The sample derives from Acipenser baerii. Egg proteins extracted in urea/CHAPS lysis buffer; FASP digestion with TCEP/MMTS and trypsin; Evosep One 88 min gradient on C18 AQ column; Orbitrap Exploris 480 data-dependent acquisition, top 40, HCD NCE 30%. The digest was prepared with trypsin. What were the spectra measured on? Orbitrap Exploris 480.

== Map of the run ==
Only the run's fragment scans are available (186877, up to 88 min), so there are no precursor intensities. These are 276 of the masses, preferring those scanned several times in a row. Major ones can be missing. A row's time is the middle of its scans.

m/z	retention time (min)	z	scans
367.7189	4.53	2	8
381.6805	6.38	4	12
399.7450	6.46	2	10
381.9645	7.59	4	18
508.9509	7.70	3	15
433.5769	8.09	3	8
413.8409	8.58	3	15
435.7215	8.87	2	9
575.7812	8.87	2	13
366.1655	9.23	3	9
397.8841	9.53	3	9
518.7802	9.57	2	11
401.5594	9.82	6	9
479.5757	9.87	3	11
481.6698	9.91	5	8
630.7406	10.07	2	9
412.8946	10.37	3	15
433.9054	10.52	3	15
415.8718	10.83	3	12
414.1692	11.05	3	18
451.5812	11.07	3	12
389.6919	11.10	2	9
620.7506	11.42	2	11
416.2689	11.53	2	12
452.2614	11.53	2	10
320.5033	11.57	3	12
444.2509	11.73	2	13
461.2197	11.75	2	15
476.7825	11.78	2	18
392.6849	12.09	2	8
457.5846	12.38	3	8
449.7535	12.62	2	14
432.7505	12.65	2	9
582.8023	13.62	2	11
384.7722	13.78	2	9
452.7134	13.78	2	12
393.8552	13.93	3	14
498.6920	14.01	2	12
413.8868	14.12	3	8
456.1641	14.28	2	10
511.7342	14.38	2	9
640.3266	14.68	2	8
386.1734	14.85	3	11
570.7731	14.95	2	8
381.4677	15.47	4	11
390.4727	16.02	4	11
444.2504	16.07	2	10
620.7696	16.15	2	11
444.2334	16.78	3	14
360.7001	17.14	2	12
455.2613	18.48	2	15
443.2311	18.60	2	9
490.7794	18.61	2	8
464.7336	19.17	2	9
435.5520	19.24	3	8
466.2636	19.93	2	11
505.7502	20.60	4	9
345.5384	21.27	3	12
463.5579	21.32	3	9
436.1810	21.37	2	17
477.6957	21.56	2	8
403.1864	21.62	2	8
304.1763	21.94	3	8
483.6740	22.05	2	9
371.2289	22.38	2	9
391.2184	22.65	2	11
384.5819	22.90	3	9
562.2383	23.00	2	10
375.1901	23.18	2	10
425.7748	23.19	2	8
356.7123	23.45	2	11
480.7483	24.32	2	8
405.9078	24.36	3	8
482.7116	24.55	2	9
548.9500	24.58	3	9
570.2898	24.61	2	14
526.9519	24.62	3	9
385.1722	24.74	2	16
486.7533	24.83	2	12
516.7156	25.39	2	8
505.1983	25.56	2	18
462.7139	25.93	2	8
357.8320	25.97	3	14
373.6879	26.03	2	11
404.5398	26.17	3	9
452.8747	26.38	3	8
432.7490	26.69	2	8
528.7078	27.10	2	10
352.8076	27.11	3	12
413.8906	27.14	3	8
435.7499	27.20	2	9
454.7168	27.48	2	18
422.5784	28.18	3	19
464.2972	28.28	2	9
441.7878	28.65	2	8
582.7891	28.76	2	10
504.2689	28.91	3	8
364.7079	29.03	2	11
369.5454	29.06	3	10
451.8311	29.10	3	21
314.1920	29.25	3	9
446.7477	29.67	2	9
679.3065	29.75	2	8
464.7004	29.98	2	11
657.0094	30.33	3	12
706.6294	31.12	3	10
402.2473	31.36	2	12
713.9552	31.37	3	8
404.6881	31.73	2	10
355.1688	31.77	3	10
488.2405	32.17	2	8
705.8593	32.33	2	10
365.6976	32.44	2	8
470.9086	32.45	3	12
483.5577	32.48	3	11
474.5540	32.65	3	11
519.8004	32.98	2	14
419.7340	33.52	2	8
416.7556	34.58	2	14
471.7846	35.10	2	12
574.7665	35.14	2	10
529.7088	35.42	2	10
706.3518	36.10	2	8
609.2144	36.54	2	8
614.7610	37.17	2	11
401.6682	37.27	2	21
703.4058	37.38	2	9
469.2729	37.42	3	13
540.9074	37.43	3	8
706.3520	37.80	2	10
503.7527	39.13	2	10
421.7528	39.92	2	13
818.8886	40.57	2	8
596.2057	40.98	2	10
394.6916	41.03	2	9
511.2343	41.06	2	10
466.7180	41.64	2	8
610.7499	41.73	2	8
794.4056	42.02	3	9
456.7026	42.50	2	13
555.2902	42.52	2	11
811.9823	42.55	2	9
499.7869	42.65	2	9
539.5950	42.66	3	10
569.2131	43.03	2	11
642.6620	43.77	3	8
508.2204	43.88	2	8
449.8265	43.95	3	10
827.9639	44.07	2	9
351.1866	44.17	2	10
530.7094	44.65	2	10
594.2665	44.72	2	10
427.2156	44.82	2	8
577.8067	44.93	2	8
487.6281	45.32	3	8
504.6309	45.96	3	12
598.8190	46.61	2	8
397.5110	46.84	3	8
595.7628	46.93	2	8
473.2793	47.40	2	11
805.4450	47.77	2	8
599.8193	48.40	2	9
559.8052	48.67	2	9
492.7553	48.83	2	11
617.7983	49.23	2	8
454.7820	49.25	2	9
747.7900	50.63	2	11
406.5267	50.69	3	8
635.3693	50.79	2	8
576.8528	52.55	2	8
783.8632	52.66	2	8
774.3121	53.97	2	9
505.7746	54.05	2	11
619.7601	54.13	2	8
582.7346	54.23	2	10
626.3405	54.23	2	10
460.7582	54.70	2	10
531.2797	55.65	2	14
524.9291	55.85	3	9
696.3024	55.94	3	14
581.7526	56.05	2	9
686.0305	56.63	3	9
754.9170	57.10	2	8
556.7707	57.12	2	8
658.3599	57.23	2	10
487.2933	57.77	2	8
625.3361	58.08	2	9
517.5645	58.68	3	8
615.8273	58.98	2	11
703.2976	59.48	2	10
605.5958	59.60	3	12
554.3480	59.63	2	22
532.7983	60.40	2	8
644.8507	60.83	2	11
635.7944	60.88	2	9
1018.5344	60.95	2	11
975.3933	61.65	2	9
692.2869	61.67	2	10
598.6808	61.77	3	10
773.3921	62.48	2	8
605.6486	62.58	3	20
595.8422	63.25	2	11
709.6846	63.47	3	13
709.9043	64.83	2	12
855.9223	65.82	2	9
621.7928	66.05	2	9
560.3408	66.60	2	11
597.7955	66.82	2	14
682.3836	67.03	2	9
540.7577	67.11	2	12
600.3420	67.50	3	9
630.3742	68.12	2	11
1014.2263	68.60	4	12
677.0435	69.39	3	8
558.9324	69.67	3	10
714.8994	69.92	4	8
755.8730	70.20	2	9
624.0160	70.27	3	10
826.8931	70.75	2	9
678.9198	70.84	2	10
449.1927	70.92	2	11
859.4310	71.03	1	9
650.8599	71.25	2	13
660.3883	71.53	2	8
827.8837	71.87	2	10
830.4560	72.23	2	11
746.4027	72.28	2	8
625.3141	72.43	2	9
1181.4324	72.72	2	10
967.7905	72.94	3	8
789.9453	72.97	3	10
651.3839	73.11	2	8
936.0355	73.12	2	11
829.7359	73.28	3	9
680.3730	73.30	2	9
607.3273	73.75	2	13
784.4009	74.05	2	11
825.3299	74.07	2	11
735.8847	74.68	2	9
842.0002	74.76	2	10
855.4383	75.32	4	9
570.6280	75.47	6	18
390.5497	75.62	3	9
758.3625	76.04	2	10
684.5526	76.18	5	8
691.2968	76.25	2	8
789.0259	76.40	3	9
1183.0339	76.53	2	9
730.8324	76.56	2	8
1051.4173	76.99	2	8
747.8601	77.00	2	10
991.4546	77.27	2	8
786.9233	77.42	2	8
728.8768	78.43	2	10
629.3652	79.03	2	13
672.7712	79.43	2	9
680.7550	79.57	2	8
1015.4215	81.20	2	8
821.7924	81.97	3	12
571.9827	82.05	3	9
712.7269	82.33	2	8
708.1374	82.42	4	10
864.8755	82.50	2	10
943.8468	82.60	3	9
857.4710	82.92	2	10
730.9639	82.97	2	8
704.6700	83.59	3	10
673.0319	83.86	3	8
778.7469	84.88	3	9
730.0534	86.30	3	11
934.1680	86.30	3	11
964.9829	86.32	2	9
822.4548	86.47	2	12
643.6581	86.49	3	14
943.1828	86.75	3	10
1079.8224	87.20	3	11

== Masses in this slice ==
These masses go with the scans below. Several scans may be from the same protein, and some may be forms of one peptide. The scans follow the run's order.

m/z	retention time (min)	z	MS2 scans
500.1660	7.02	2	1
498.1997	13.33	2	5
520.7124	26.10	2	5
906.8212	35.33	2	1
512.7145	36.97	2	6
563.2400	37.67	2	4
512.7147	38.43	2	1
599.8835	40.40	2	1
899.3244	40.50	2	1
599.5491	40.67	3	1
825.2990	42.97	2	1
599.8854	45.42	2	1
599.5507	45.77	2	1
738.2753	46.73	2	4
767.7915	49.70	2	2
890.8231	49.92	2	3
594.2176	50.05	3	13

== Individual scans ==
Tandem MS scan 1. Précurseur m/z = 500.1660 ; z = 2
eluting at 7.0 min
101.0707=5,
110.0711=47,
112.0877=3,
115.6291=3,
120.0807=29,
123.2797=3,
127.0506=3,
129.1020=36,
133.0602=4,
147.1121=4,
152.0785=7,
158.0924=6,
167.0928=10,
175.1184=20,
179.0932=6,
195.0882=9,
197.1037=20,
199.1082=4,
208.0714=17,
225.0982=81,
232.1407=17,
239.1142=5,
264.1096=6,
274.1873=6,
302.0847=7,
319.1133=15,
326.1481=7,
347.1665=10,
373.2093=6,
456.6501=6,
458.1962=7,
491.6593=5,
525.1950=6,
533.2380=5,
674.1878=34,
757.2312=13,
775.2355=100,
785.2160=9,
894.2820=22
Candidate: SHTC[Methylthio]SNC[Methylthio]R
ID confidence: 99%
Explained peaks: {"y_1": 175.1184, "y_4": 525.1950, "y_5": 674.1878, "y_6": 775.2355, "y_7^2": 456.6501, "b_2": 225.0982, "b_3": 326.1481, "y_1-NH3": 158.0924, "y_6-H2O": 757.2312, "y_7-H2O": 894.2820, "a_2": 197.1037, "prec-NH3^2": 491.6593, "internal HT": 239.1142, "immonium H": 110.0711, "immonium R-NH3": 112.0877}

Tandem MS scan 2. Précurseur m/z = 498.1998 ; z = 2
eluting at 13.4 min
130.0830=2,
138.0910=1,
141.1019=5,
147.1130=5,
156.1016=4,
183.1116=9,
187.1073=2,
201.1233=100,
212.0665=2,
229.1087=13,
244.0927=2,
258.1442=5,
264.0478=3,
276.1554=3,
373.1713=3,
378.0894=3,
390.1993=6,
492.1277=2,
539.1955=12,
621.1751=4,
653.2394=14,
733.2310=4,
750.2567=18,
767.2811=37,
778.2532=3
Candidate: DLNNC[Methylthio]NEK
ID confidence: 99%
Explained peaks: {"y_1": 147.1130, "y_2": 276.1554, "y_3": 390.1993, "y_4": 539.1955, "y_5": 653.2394, "y_6": 767.2811, "y_2-H2O": 258.1442, "y_3-NH3": 373.1713, "y_6-NH3": 750.2567, "a_2": 201.1233, "internal NE": 244.0927, "internal NC[Methylthio]": 264.0478, "internal NNC[Methylthio]": 378.0894}

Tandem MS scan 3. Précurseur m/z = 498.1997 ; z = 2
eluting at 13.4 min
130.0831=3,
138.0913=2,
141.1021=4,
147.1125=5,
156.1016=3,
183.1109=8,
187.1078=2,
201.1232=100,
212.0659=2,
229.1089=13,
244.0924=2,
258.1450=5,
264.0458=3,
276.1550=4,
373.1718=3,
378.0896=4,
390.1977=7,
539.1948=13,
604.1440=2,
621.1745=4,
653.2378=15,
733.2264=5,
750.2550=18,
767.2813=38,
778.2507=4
The same precursor as scan 2 and at about the same time. Recurring here: scan 2's y_1, y_2, y_3, y_4, y_5 and y_6.
Candidate: DLNNC[Methylthio]NEK
ID confidence: 99%
Explained peaks: {"y_1": 147.1125, "y_2": 276.1550, "y_3": 390.1977, "y_4": 539.1948, "y_5": 653.2378, "y_6": 767.2813, "y_2-H2O": 258.1450, "y_3-NH3": 373.1718, "y_6-NH3": 750.2550, "a_2": 201.1232, "internal NE": 244.0924, "internal NC[Methylthio]": 264.0458, "internal NNC[Methylthio]": 378.0896}

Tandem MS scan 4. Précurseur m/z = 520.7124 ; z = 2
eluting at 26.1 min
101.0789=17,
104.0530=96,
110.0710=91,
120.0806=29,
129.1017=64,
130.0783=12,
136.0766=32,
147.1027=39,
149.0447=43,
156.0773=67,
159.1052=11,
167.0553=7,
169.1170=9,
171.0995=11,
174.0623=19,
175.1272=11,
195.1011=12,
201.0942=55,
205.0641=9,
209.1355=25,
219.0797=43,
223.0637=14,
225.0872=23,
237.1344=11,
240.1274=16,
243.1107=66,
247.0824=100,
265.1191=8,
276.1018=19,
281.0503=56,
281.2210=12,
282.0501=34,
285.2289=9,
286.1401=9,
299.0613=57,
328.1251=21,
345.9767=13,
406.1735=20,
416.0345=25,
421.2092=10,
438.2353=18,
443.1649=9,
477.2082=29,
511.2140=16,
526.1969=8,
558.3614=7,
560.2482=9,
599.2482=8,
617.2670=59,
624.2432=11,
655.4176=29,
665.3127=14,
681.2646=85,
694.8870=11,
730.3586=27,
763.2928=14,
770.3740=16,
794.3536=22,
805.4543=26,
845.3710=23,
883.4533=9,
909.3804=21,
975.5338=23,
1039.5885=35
Candidate: MDIGM[Oxidation]AYSH
ID confidence: 99%
Explained peaks: {"y_1": 156.0773, "y_2": 243.1107, "y_3": 406.1735, "y_4": 477.2082, "y_5": 624.2432, "y_6": 681.2646, "y_7": 794.3536, "y_8": 909.3804, "y_5-CH4SO": 560.2482, "y_6-CH4SO": 617.2670, "y_7-CH4SO": 730.3586, "a_2": 219.0797, "internal GM[Oxidation]A": 276.1018, "internal DIG": 286.1401, "immonium M": 104.0530, "immonium H": 110.0710, "immonium Y": 136.0766}

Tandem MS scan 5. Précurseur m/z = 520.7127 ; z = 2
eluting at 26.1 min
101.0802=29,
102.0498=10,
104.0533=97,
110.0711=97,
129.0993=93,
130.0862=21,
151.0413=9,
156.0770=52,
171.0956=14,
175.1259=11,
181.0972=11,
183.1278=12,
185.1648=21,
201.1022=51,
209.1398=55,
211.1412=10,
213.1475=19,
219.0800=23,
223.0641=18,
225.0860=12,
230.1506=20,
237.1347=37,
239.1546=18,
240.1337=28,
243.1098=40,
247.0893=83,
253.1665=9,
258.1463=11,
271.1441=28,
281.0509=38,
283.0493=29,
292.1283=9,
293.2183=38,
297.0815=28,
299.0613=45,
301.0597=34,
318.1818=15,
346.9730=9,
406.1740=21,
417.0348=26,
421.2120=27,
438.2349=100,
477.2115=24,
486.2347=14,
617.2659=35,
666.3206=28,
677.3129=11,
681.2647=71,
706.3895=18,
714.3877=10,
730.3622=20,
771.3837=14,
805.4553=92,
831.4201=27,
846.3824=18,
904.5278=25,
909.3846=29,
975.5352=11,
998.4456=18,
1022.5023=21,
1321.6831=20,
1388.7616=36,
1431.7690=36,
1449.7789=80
The same precursor as scan 4 and at about the same time. The peaks in common include that scan's y_1, y_2, y_3, y_4, y_6 and y_8.
Candidate: MDIGM[Oxidation]AYSH
ID confidence: 90%
Explained peaks: {"y_1": 156.0770, "y_2": 243.1098, "y_3": 406.1740, "y_4": 477.2115, "y_6": 681.2647, "y_8": 909.3846, "y_6-CH4SO": 617.2659, "a_2": 219.0800, "immonium M": 104.0533, "immonium H": 110.0711}

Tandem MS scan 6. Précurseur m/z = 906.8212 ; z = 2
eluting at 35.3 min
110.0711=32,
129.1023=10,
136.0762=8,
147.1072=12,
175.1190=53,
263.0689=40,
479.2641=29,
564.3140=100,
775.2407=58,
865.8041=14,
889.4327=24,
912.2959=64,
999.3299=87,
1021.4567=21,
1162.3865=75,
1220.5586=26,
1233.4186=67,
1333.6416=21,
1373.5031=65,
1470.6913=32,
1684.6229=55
Candidate: M[Oxidation]DIGM[Oxidation]AYSHTC[Methylthio]SNC[Methylthio]R
ID confidence: 99%
Explained peaks: {"y_1": 175.1190, "y_6": 775.2407, "y_7": 912.2959, "y_8": 999.3299, "y_9": 1162.3865, "y_10": 1233.4186, "b_2": 263.0689, "immonium H": 110.0711, "immonium Y": 136.0762}
Likely also present: EIVHLQAGQC[Methylthio]GNQIGAK (2+), giving b_4 479.2641, y_10 1021.4567, y_12 1220.5586, y_13 1333.6416, y_14 1470.6913

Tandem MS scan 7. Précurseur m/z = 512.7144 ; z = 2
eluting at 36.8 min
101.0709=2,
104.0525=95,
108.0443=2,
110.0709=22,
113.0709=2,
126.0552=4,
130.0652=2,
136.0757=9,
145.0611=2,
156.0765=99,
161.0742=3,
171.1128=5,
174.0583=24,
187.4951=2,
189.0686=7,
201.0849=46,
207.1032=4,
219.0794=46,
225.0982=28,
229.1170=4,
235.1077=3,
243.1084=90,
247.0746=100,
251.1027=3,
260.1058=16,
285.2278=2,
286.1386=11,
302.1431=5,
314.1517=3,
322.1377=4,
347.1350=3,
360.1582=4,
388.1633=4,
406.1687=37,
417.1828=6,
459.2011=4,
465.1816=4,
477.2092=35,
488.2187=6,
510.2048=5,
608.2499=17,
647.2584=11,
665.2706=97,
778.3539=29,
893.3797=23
Relative to scan 4, this peptide measures about 16.00 Da lighter. Recurring here: that scan's y_1, y_2, y_3 and y_4. Shifted by that mass: that scan's y_5 to 608.2499, y_6 to 665.2706, y_7 to 778.3539, y_8 to 893.3797.
Candidate: MDIGMAYSH
ID confidence: 99%
Explained peaks: {"y_1": 156.0765, "y_2": 243.1084, "y_3": 406.1687, "y_4": 477.2092, "y_5": 608.2499, "y_6": 665.2706, "y_7": 778.3539, "y_8": 893.3797, "b_2": 247.0746, "b_3": 360.1582, "b_4": 417.1828, "y_2-H2O": 225.0982, "y_3-H2O": 388.1633, "y_4-H2O": 459.2011, "y_6-H2O": 647.2584, "a_2": 219.0794, "internal GM-CO": 161.0742, "internal IG": 171.1128, "internal GM": 189.0686, "internal DI": 229.1170, "internal AY": 235.1077, "internal YS": 251.1027, "internal GMA": 260.1058, "internal DIG": 286.1386, "internal AYS": 322.1377, "immonium M": 104.0525, "immonium H": 110.0709, "immonium Y": 136.0757}

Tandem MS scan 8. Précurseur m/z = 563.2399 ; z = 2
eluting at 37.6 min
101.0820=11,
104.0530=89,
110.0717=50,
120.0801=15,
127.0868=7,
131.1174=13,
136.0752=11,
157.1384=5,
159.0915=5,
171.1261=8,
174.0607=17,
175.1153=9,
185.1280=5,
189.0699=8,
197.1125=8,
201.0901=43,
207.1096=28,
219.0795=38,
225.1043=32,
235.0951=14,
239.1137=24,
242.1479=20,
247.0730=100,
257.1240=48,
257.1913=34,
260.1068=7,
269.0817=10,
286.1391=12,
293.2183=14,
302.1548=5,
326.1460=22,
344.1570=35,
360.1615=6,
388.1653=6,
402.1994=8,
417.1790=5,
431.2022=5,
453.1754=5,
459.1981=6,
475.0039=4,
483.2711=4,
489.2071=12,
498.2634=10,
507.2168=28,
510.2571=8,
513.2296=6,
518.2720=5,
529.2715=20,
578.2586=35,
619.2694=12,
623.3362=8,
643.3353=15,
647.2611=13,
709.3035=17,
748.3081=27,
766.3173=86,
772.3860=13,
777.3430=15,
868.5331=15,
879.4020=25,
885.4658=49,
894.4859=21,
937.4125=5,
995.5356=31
Relative to scan 7, this peptide measures about 101.05 Da heavier. The peaks in common include that scan's b_2, b_3 and b_4. Shifted by that mass: scan 7's y_1 to 257.1240 (y_2 here), y_2 to 344.1570 (y_3 here), y_3 to 507.2168 (y_4 here), y_4 to 578.2586 (y_5 here), y_5 to 709.3035 (y_6 here).
Candidate: MDIGMAYSHT
ID confidence: 99%
Explained peaks: {"y_2": 257.1240, "y_3": 344.1570, "y_4": 507.2168, "y_5": 578.2586, "y_6": 709.3035, "y_7": 766.3173, "y_8": 879.4020, "b_2": 247.0730, "b_3": 360.1615, "b_4": 417.1790, "b_6": 619.2694, "y_2-H2O": 239.1137, "y_3-H2O": 326.1460, "y_4-H2O": 489.2071, "y_7-H2O": 748.3081, "y_8-H2O^2": 431.2022, "a_2": 219.0795, "internal GM": 189.0699, "internal GMA": 260.1068, "internal DIG": 286.1391, "internal IGM": 302.1548, "internal AYSH": 459.1981, "immonium M": 104.0530, "immonium H": 110.0717, "immonium Y": 136.0752}

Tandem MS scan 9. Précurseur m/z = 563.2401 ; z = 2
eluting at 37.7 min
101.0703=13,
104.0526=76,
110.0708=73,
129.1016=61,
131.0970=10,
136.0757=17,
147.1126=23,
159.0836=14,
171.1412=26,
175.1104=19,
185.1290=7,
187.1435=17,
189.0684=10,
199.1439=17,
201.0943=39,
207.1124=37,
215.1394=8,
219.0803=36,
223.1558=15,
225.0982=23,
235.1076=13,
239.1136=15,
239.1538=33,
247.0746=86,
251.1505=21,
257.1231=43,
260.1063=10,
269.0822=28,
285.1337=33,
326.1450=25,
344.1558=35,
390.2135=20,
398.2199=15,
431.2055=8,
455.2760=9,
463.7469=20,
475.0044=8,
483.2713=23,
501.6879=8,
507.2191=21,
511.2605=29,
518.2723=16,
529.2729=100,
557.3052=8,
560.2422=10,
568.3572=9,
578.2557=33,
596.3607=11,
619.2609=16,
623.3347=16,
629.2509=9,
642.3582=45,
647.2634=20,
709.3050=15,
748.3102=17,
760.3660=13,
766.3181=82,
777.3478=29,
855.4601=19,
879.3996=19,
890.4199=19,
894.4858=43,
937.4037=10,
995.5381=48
The same precursor as scan 8 and at about the same time. Shared peaks include that scan's b_2, b_6, y_2, y_3, y_4, y_5, y_7 and y_8.
Candidate: MDIGMAYSHT
ID confidence: 99%
Explained peaks: {"y_2": 257.1231, "y_3": 344.1558, "y_4": 507.2191, "y_5": 578.2557, "y_7": 766.3181, "y_8": 879.3996, "b_2": 247.0746, "b_6": 619.2609, "y_2-H2O": 239.1136, "y_3-H2O": 326.1450, "y_5-H2O": 560.2422, "y_7-H2O": 748.3102, "a_2": 219.0803, "internal GMA": 260.1063, "immonium M": 104.0526, "immonium H": 110.0708, "immonium Y": 136.0757}

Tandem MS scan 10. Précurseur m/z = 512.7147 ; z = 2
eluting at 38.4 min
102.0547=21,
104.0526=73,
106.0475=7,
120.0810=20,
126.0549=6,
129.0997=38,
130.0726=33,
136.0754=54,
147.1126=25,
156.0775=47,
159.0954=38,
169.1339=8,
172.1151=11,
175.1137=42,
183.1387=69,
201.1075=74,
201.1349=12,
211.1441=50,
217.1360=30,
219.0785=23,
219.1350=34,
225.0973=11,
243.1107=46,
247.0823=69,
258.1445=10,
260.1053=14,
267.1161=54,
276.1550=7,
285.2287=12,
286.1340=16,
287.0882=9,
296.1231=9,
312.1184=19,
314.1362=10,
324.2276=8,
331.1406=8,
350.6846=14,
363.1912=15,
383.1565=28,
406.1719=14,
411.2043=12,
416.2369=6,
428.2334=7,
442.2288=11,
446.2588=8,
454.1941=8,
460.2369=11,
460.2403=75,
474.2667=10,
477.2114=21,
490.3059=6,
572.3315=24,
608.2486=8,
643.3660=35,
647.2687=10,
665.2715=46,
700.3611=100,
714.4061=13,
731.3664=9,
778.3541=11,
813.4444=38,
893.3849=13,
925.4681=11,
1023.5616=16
The same precursor as scan 7, but 2 min later. Recurring here: that scan's y_1, y_2, y_3, y_4, y_5, y_6, y_7 and y_8.
Candidate: MDIGMAYSH
ID confidence: 99%
Explained peaks: {"y_1": 156.0775, "y_2": 243.1107, "y_3": 406.1719, "y_4": 477.2114, "y_5": 608.2486, "y_6": 665.2715, "y_7": 778.3541, "y_8": 893.3849, "y_2-H2O": 225.0973, "y_6-H2O": 647.2687, "a_2": 219.0785, "internal GMA": 260.1053, "immonium M": 104.0526, "immonium Y": 136.0754}

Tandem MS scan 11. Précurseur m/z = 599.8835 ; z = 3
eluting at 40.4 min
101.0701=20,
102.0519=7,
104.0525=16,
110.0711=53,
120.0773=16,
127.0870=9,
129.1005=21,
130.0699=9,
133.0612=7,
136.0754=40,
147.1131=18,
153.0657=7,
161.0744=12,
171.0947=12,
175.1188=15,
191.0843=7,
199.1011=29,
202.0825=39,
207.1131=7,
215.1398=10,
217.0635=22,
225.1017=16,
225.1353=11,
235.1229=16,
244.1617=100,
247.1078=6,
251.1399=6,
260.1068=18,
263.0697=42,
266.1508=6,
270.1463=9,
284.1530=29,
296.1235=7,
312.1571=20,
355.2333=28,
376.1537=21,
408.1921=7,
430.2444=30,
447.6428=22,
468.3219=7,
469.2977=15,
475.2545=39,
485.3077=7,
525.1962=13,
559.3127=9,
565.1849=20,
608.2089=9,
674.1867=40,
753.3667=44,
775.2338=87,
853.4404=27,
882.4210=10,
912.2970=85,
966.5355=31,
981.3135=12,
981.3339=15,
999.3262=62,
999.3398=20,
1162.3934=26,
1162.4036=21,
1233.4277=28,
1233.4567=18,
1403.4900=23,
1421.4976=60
Candidate: M[Oxidation]DIGMAYSHTC[Methylthio]SNC[Methylthio]R with an M+1 precursor
ID confidence: 99%
Explained peaks: {"y_1": 175.1188, "y_4": 525.1962, "y_5": 674.1867, "y_6": 775.2338, "y_7": 912.2970, "y_8": 999.3262, "y_9": 1162.3934, "y_10": 1233.4277, "y_12": 1421.4976, "b_2": 263.0697, "b_3": 376.1537, "y_7-H2O^2": 447.6428, "y_8-H2O": 981.3135, "y_10-H2O^2": 608.2089, "y_12-H2O": 1403.4900, "b_3-CH4SO": 312.1571, "internal SN": 202.0825, "internal GMA": 260.1068, "immonium M": 104.0525, "immonium H": 110.0711, "immonium Y": 136.0754}

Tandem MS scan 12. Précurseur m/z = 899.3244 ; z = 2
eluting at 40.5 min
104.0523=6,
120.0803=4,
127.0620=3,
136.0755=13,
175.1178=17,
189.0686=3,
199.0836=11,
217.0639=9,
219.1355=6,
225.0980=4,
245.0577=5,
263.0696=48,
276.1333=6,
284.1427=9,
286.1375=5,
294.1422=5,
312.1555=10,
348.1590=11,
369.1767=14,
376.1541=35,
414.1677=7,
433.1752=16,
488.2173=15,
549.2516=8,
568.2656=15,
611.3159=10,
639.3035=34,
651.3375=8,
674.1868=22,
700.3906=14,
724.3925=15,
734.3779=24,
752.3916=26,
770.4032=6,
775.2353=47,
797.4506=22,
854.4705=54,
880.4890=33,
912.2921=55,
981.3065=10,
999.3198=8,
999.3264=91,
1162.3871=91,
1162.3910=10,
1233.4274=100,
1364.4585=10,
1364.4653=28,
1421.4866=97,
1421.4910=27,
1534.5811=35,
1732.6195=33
Candidate: M[Oxidation]DIGMAYSHTC[Methylthio]SNC[Methylthio]R with an M+1 precursor
ID confidence: 99%
Explained peaks: {"y_1": 175.1178, "y_5": 674.1868, "y_6": 775.2353, "y_7": 912.2921, "y_8": 999.3264, "y_9": 1162.3910, "y_10": 1233.4274, "y_11": 1364.4653, "y_12": 1421.4866, "y_13": 1534.5811, "b_2": 263.0696, "b_3": 376.1541, "b_4": 433.1752, "b_2-H2O": 245.0577, "b_3-CH4SO": 312.1555, "b_4-CH4SO": 369.1767, "a_3": 348.1590, "internal GM": 189.0686, "internal SH": 225.0980, "internal DIG": 286.1375, "immonium M": 104.0523, "immonium Y": 136.0755}

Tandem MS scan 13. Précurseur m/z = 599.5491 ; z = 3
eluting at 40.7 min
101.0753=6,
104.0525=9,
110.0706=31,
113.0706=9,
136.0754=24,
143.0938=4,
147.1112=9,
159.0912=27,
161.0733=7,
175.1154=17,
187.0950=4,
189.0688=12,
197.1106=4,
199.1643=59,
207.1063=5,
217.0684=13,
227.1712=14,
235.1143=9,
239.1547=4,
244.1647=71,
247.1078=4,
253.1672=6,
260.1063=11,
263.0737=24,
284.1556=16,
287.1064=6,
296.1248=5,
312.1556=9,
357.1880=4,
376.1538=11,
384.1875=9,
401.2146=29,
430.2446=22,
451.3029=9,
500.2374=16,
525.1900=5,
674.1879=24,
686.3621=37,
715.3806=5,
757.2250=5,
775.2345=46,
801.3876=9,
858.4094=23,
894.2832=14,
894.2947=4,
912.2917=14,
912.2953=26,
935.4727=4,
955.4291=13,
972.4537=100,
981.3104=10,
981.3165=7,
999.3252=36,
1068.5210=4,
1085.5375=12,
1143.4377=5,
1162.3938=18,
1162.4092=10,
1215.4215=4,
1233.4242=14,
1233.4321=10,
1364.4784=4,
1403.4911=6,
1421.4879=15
Against scan 6, this peptide measures about 16.00 Da lighter. Shared peaks include that scan's y_6, y_7, y_8, y_9 and y_10.
Candidate: M[Oxidation]DIGMAYSHTC[Methylthio]SNC[Methylthio]R
ID confidence: 99%
Explained peaks: {"y_4": 525.1900, "y_5": 674.1879, "y_6": 775.2345, "y_7": 912.2953, "y_8": 999.3252, "y_9": 1162.3938, "y_10": 1233.4242, "y_11": 1364.4784, "y_12": 1421.4879, "b_3": 376.1538, "y_6-H2O": 757.2250, "y_7-H2O": 894.2832, "y_8-H2O": 981.3165, "y_10-H2O": 1215.4215, "y_12-H2O": 1403.4911, "b_3-CH4SO": 312.1556, "internal GMA": 260.1063, "immonium M": 104.0525, "immonium H": 110.0706, "immonium Y": 136.0754}

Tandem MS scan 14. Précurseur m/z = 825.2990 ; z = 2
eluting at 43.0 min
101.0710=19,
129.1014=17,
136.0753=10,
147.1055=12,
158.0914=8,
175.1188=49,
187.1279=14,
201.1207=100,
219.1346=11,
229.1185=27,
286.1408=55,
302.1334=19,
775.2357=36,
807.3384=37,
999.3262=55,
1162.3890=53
Against scan 13, this peptide measures about 147.04 Da lighter. Shared peaks include that scan's y_6, y_8 and y_9. Shifted by that mass: scan 13's b_3 to 229.1185 (b_2 here).
Candidate: DIGMAYSHTC[Methylthio]SNC[Methylthio]R
ID confidence: 90%
Explained peaks: {"y_1": 175.1188, "y_6": 775.2357, "y_8": 999.3262, "y_9": 1162.3890, "b_2": 229.1185, "b_3": 286.1408, "y_1-NH3": 158.0914, "a_2": 201.1207, "immonium Y": 136.0753}

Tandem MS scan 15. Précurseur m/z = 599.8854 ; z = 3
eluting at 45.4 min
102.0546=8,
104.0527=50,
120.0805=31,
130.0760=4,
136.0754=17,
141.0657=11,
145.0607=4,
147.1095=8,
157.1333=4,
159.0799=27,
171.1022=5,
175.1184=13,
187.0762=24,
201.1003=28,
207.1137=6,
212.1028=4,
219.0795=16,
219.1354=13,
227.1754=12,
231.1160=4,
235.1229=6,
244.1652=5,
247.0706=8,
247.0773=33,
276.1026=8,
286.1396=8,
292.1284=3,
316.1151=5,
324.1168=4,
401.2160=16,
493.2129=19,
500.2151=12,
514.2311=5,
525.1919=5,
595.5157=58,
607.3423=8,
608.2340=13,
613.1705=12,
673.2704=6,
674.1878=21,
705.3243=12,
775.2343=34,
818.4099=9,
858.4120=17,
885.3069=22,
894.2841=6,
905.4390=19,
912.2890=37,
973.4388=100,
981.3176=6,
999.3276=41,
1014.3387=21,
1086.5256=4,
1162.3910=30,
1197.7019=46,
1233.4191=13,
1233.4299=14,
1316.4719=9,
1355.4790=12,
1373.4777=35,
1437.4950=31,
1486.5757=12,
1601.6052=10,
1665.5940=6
Candidate: MDIGM[Oxidation]AYSHTC[Methylthio]SNC[Methylthio]R with an M+1 precursor
ID confidence: 95%
Explained peaks: {"y_1": 175.1184, "y_2": 324.1168, "y_4": 525.1919, "y_5": 674.1878, "y_6": 775.2343, "y_7": 912.2890, "y_8": 999.3276, "y_9": 1162.3910, "y_10": 1233.4299, "y_12": 1437.4950, "y_14": 1665.5940, "b_2": 247.0773, "y_7-H2O": 894.2841, "y_8-H2O": 981.3176, "y_11-CH4SO": 1316.4719, "y_13-CH4SO": 1486.5757, "y_14-CH4SO": 1601.6052, "b_5-CH4SO": 500.2151, "a_2": 219.0795, "internal GM[Oxidation]A": 276.1026, "internal DIG": 286.1396, "immonium M": 104.0527, "immonium Y": 136.0754}

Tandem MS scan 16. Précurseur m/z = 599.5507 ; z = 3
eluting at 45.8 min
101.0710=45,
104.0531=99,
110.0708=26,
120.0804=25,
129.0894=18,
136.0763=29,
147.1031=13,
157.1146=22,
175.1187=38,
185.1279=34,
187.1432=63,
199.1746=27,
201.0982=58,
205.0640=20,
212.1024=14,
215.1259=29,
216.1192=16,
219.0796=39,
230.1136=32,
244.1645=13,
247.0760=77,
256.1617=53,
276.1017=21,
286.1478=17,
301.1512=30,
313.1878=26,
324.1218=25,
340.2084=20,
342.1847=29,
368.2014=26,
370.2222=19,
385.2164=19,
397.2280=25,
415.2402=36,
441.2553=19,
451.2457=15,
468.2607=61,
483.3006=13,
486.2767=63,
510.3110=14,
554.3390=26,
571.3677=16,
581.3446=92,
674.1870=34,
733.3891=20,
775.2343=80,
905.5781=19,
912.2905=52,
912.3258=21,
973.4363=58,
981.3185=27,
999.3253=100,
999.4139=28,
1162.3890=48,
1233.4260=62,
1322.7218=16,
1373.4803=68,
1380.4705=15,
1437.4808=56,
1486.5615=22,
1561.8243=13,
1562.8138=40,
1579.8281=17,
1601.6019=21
Same precursor as scan 13, but 5 min later. A modification may sit on another residue here, which would move the fragments between the two sites. Shared peaks include that scan's y_5, y_6, y_7, y_8, y_9 and y_10.
Candidate: MDIGM[Oxidation]AYSHTC[Methylthio]SNC[Methylthio]R
ID confidence: 95%
Explained peaks: {"y_1": 175.1187, "y_5": 674.1870, "y_6": 775.2343, "y_7": 912.2905, "y_8": 999.3253, "y_9": 1162.3890, "y_10": 1233.4260, "y_11": 1380.4705, "y_12": 1437.4808, "b_2": 247.0760, "y_8-H2O": 981.3185, "y_12-CH4SO": 1373.4803, "y_13-CH4SO": 1486.5615, "y_14-CH4SO": 1601.6019, "a_2": 219.0796, "internal GM[Oxidation]A": 276.1017, "immonium M": 104.0531, "immonium H": 110.0708, "immonium Y": 136.0763}

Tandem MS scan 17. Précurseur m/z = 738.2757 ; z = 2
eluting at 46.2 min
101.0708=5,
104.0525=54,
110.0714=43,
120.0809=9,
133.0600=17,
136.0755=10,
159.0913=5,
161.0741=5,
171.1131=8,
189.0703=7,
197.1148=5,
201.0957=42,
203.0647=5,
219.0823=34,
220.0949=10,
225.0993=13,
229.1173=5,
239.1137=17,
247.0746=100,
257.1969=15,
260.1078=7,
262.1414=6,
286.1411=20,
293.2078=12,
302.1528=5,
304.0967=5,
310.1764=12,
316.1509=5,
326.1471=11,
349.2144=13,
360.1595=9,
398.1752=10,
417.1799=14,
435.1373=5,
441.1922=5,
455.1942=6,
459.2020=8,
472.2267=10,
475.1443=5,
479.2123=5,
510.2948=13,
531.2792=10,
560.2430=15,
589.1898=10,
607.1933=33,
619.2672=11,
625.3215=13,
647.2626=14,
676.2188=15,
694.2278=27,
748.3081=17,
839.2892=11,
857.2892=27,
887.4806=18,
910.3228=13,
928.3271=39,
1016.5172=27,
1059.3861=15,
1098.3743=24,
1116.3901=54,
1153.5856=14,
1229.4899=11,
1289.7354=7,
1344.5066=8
Against scan 9, this peptide measures about 350.07 Da heavier. The peaks in common include that scan's b_2 and b_6. Moved by the same mass: scan 9's y_2 to 607.1933 (y_5 here), y_3 to 694.2278 (y_6 here), y_4 to 857.2892 (y_7 here), y_5 to 928.3271 (y_8 here), y_7 to 1116.3901 (y_10 here).
Candidate: MDIGMAYSHTC[Methylthio]SN
ID confidence: 99%
Explained peaks: {"y_1": 133.0600, "y_2": 220.0949, "y_5": 607.1933, "y_6": 694.2278, "y_7": 857.2892, "y_8": 928.3271, "y_9": 1059.3861, "y_10": 1116.3901, "y_11": 1229.4899, "y_12": 1344.5066, "b_2": 247.0746, "b_3": 360.1595, "b_4": 417.1799, "b_6": 619.2672, "y_2-NH3": 203.0647, "y_5-H2O": 589.1898, "y_6-H2O": 676.2188, "y_7-H2O": 839.2892, "y_8-H2O": 910.3228, "y_10-H2O": 1098.3743, "a_2": 219.0823, "internal GM-CO": 161.0741, "internal IG": 171.1131, "internal GM": 189.0703, "internal SH": 225.0993, "internal DI": 229.1173, "internal HT": 239.1137, "internal GMA": 260.1078, "internal DIG": 286.1411, "internal IGM": 302.1528, "internal SHT": 326.1471, "internal AYSH": 459.2020, "internal SHTC[Methylthio]": 475.1443, "immonium M": 104.0525, "immonium H": 110.0714, "immonium Y": 136.0755}

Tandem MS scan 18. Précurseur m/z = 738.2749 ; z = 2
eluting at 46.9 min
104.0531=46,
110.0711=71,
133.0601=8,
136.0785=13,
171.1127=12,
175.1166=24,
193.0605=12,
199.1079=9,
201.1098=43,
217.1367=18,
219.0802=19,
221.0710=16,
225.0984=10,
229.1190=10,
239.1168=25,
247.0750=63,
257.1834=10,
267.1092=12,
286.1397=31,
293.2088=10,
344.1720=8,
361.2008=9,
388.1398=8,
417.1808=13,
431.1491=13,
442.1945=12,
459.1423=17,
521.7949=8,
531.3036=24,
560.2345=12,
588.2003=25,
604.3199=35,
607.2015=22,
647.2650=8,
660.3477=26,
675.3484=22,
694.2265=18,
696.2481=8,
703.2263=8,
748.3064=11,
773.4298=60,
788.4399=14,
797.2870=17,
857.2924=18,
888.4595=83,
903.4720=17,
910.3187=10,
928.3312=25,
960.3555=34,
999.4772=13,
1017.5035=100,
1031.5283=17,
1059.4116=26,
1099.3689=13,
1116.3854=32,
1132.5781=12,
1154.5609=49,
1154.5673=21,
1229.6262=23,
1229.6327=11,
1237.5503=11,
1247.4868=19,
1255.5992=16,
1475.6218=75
The same precursor as scan 17. Recurring here: scan 17's b_2, b_4, y_1, y_5, y_6, y_7, y_8 and y_10.
Candidate: MDIGMAYSHTC[Methylthio]SN
ID confidence: 99%
Explained peaks: {"y_1": 133.0601, "y_5": 607.2015, "y_6": 694.2265, "y_7": 857.2924, "y_8": 928.3312, "y_10": 1116.3854, "b_2": 247.0750, "b_4": 417.1808, "y_8-H2O": 910.3187, "y_10-NH3": 1099.3689, "a_2": 219.0802, "internal DIG": 286.1397, "immonium M": 104.0531, "immonium H": 110.0711, "immonium Y": 136.0785}

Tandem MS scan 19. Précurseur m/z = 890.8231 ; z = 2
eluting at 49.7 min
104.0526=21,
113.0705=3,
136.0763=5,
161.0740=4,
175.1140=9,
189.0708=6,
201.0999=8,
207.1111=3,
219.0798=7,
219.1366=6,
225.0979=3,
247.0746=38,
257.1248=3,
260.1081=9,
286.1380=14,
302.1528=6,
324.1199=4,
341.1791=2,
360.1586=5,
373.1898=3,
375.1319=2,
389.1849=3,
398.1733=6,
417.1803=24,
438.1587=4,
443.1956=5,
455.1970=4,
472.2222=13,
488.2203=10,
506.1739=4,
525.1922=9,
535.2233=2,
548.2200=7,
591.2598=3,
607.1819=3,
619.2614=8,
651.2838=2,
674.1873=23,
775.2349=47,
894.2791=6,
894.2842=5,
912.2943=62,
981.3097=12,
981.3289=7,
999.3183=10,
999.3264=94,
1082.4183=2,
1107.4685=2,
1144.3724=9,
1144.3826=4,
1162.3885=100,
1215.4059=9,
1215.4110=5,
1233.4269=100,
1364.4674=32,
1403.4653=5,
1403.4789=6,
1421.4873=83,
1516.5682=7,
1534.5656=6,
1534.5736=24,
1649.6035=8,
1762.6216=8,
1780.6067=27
Compared with scan 13, the neutral mass is about 15.99 Da lighter. Recurring here: scan 13's y_5, y_6, y_7, y_8, y_9, y_10, y_11 and y_12. Moved by the same mass: that scan's b_3 to 360.1586.
Candidate: MDIGMAYSHTC[Methylthio]SNC[Methylthio]R
ID confidence: 99%
Explained peaks: {"y_2": 324.1199, "y_3": 438.1587, "y_4": 525.1922, "y_5": 674.1873, "y_6": 775.2349, "y_7": 912.2943, "y_8": 999.3264, "y_9": 1162.3885, "y_10": 1233.4269, "y_11": 1364.4674, "y_12": 1421.4873, "y_13": 1534.5736, "y_14": 1649.6035, "b_2": 247.0746, "b_3": 360.1586, "b_4": 417.1803, "b_5": 548.2200, "b_6": 619.2614, "b_10": 1107.4685, "y_7-H2O": 894.2842, "y_8-H2O": 981.3097, "y_9-H2O": 1144.3826, "y_10-H2O": 1215.4110, "y_12-H2O": 1403.4789, "y_13-H2O": 1516.5682, "a_2": 219.0798, "a_4": 389.1849, "a_6": 591.2598, "internal GM-CO": 161.0740, "internal GM": 189.0708, "internal SH": 225.0979, "internal GMA": 260.1081, "internal DIG": 286.1380, "internal IGM": 302.1528, "internal IGMA": 373.1898, "immonium M": 104.0526, "immonium Y": 136.0763}

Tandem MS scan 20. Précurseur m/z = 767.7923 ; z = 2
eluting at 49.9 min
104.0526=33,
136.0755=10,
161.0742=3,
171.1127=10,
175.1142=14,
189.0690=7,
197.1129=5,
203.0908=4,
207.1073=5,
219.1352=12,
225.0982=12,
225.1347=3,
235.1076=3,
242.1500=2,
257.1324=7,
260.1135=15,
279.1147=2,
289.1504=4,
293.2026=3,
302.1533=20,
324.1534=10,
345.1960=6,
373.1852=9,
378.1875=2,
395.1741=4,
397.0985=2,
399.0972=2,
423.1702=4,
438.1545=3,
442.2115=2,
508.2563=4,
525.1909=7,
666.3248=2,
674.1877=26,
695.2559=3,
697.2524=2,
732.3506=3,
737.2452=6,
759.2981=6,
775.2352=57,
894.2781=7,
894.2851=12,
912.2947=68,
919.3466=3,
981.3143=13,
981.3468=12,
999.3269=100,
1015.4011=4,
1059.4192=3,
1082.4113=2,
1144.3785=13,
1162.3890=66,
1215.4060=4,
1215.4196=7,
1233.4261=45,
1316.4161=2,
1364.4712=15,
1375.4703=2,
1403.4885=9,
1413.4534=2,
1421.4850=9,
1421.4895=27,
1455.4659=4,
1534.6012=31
Compared with scan 14, the neutral mass is about 115.01 Da lighter. Shared peaks include scan 14's y_6, y_8 and y_9.
Candidate: IGMAYSHTC[Methylthio]SNC[Methylthio]R
ID confidence: 99%
Explained peaks: {"y_3": 438.1545, "y_4": 525.1909, "y_5": 674.1877, "y_6": 775.2352, "y_7": 912.2947, "y_8": 999.3269, "y_9": 1162.3890, "y_10": 1233.4261, "y_11": 1364.4712, "y_12": 1421.4895, "b_2": 171.1127, "b_3": 302.1533, "y_7-H2O": 894.2851, "y_8-H2O": 981.3143, "y_9-H2O": 1144.3785, "y_10-H2O": 1215.4196, "y_12-H2O": 1403.4885, "internal GM-CO": 161.0742, "internal GM": 189.0690, "internal SH": 225.0982, "internal AY": 235.1076, "internal GMAY": 423.1702, "immonium M": 104.0526, "immonium Y": 136.0755}

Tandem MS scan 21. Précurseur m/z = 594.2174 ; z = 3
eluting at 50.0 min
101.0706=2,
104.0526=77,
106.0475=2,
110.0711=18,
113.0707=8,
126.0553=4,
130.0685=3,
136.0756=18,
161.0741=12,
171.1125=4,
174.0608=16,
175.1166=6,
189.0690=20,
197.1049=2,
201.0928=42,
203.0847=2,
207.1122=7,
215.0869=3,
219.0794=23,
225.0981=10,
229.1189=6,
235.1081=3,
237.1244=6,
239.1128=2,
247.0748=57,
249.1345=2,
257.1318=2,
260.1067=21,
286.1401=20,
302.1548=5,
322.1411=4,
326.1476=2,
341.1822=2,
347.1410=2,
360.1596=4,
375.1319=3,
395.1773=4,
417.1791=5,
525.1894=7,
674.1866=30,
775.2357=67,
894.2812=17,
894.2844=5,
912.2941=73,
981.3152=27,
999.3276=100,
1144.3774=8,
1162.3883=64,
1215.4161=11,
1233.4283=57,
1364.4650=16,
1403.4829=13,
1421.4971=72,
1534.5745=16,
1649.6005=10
Same neutral mass as scan 19, at another charge and at about the same time. Shared peaks include scan 19's y_7, y_8, y_9, y_10, y_11, y_12, y_13 and y_14.
Candidate: MDIGMAYSHTC[Methylthio]SNC[Methylthio]R
ID confidence: 99%
Explained peaks: {"y_1": 175.1166, "y_4": 525.1894, "y_5": 674.1866, "y_6": 775.2357, "y_7": 912.2941, "y_8": 999.3276, "y_9": 1162.3883, "y_10": 1233.4283, "y_11": 1364.4650, "y_12": 1421.4971, "y_13": 1534.5745, "y_14": 1649.6005, "b_2": 247.0748, "b_3": 360.1596, "b_4": 417.1791, "y_7-H2O": 894.2844, "y_8-H2O": 981.3152, "y_9-H2O": 1144.3774, "y_10-H2O": 1215.4161, "y_12-H2O": 1403.4829, "a_2": 219.0794, "internal GM-CO": 161.0741, "internal IG": 171.1125, "internal GM": 189.0690, "internal SH-CO": 197.1049, "internal MA": 203.0847, "internal AY-CO": 207.1122, "internal SH": 225.0981, "internal DI": 229.1189, "internal AY": 235.1081, "internal HT": 239.1128, "internal GMA": 260.1067, "internal DIG": 286.1401, "internal IGM": 302.1548, "internal AYS": 322.1411, "internal SHT": 326.1476, "immonium M": 104.0526, "immonium H": 110.0711, "immonium Y": 136.0756}

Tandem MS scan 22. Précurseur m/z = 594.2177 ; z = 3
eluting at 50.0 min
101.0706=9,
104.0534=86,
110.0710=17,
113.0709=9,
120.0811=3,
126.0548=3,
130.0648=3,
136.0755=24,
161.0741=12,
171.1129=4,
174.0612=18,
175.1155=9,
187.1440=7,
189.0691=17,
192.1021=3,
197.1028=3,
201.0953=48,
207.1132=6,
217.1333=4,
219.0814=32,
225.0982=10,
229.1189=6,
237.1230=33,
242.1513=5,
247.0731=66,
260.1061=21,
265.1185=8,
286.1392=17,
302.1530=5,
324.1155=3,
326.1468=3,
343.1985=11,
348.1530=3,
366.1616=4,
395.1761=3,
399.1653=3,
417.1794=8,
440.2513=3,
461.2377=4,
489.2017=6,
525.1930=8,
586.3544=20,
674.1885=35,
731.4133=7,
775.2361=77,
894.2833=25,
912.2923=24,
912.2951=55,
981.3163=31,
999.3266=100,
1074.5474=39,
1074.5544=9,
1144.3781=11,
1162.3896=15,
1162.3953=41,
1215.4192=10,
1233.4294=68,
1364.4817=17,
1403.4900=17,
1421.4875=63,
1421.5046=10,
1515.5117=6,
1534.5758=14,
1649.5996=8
Same neutral mass as scan 19, in a different charge state and at about the same time. Recurring here: that scan's y_6, y_7, y_8, y_9, y_10, y_12, y_13 and y_14.
Candidate: MDIGMAYSHTC[Methylthio]SNC[Methylthio]R
ID confidence: 99%
Explained peaks: {"y_2": 324.1155, "y_4": 525.1930, "y_5": 674.1885, "y_6": 775.2361, "y_7": 912.2951, "y_8": 999.3266, "y_9": 1162.3896, "y_10": 1233.4294, "y_12": 1421.4875, "y_13": 1534.5758, "y_14": 1649.5996, "b_2": 247.0731, "b_4": 417.1794, "y_7-H2O": 894.2833, "y_8-H2O": 981.3163, "y_9-H2O": 1144.3781, "y_10-H2O": 1215.4192, "y_12-H2O": 1403.4900, "b_4-H2O": 399.1653, "a_2": 219.0814, "internal GM-CO": 161.0741, "internal IG": 171.1129, "internal GM": 189.0691, "internal SH-CO": 197.1028, "internal SH": 225.0982, "internal DI": 229.1189, "internal GMA": 260.1061, "internal DIG": 286.1392, "internal IGM": 302.1530, "internal SHT": 326.1468, "immonium M": 104.0534, "immonium H": 110.0710, "immonium Y": 136.0755}

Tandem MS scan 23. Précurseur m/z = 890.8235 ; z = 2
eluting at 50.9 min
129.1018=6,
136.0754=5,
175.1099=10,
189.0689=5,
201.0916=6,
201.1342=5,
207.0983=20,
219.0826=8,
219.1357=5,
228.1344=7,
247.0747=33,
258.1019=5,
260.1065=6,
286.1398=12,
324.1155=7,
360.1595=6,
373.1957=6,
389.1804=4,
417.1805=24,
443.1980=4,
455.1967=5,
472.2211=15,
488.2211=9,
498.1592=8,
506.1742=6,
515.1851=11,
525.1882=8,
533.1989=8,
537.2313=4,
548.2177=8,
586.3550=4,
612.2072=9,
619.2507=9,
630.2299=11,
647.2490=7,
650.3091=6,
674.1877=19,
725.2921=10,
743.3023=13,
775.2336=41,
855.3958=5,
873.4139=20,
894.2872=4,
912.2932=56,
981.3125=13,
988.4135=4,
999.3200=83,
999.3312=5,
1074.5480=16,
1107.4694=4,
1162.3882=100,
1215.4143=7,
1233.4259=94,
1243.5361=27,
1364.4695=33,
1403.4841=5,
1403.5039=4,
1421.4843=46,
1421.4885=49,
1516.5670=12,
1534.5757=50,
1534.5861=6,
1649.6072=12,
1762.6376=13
Same precursor as scan 19. Recurring here: scan 19's y_7, y_8, y_9, y_10, y_11, y_12, y_13 and y_14.
Candidate: MDIGMAYSHTC[Methylthio]SNC[Methylthio]R
ID confidence: 99%
Explained peaks: {"y_2": 324.1155, "y_4": 525.1882, "y_5": 674.1877, "y_6": 775.2336, "y_7": 912.2932, "y_8": 999.3312, "y_9": 1162.3882, "y_10": 1233.4259, "y_11": 1364.4695, "y_12": 1421.4885, "y_13": 1534.5757, "y_14": 1649.6072, "b_2": 247.0747, "b_3": 360.1595, "b_4": 417.1805, "b_5": 548.2177, "b_6": 619.2507, "b_10": 1107.4694, "y_7-H2O": 894.2872, "y_8-H2O": 981.3125, "y_10-H2O": 1215.4143, "y_12-H2O": 1403.4841, "y_13-H2O": 1516.5670, "b_9-H2O": 988.4135, "a_2": 219.0826, "internal GM": 189.0689, "internal GMA": 260.1065, "internal DIG": 286.1398, "immonium Y": 136.0754}

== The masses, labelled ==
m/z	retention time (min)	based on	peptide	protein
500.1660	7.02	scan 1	SHTC[Methylthio]SNC[Methylthio]R	Vitellogenin (E1AW13)
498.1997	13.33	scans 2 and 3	DLNNC[Methylthio]NEK	Vitellogenin (E1AW13)
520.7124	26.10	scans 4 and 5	MDIGM[Oxidation]AYSH	Vitellogenin (E1AW13)
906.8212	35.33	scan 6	M[Oxidation]DIGM[Oxidation]AYSHTC[Methylthio]SNC[Methylthio]R	Vitellogenin (E1AW13)
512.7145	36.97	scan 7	MDIGMAYSH	Vitellogenin (E1AW13)
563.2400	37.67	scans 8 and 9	MDIGMAYSHT	Vitellogenin (E1AW13)
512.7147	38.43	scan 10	MDIGMAYSH	Vitellogenin (E1AW13)
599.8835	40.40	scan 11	M[Oxidation]DIGMAYSHTC[Methylthio]SNC[Methylthio]R with an M+1 precursor	Vitellogenin (E1AW13)
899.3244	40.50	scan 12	M[Oxidation]DIGMAYSHTC[Methylthio]SNC[Methylthio]R with an M+1 precursor	Vitellogenin (E1AW13)
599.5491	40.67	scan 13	M[Oxidation]DIGMAYSHTC[Methylthio]SNC[Methylthio]R	Vitellogenin (E1AW13)
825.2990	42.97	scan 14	DIGMAYSHTC[Methylthio]SNC[Methylthio]R	Vitellogenin (E1AW13)
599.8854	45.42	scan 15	MDIGM[Oxidation]AYSHTC[Methylthio]SNC[Methylthio]R with an M+1 precursor	Vitellogenin (E1AW13)
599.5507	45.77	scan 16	MDIGM[Oxidation]AYSHTC[Methylthio]SNC[Methylthio]R	Vitellogenin (E1AW13)
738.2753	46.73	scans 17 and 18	MDIGMAYSHTC[Methylthio]SN	Vitellogenin (E1AW13)
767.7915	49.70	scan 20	IGMAYSHTC[Methylthio]SNC[Methylthio]R	Vitellogenin (E1AW13)
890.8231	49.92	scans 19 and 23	MDIGMAYSHTC[Methylthio]SNC[Methylthio]R	Vitellogenin (E1AW13)
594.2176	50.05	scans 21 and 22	MDIGMAYSHTC[Methylthio]SNC[Methylthio]R	Vitellogenin (E1AW13)

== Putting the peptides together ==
- Scans 1, 2, 3, 4, 5, 6, 7, 8, 9, 10, 11, 12, 13, 14, 15, 16, 17, 18, 19, 20, 21, 22 and 23: 8 peptides of Vitellogenin (E1AW13, Acipenser baerii). These scans cover residues 169-176 and 179-193 of its 1669 residues.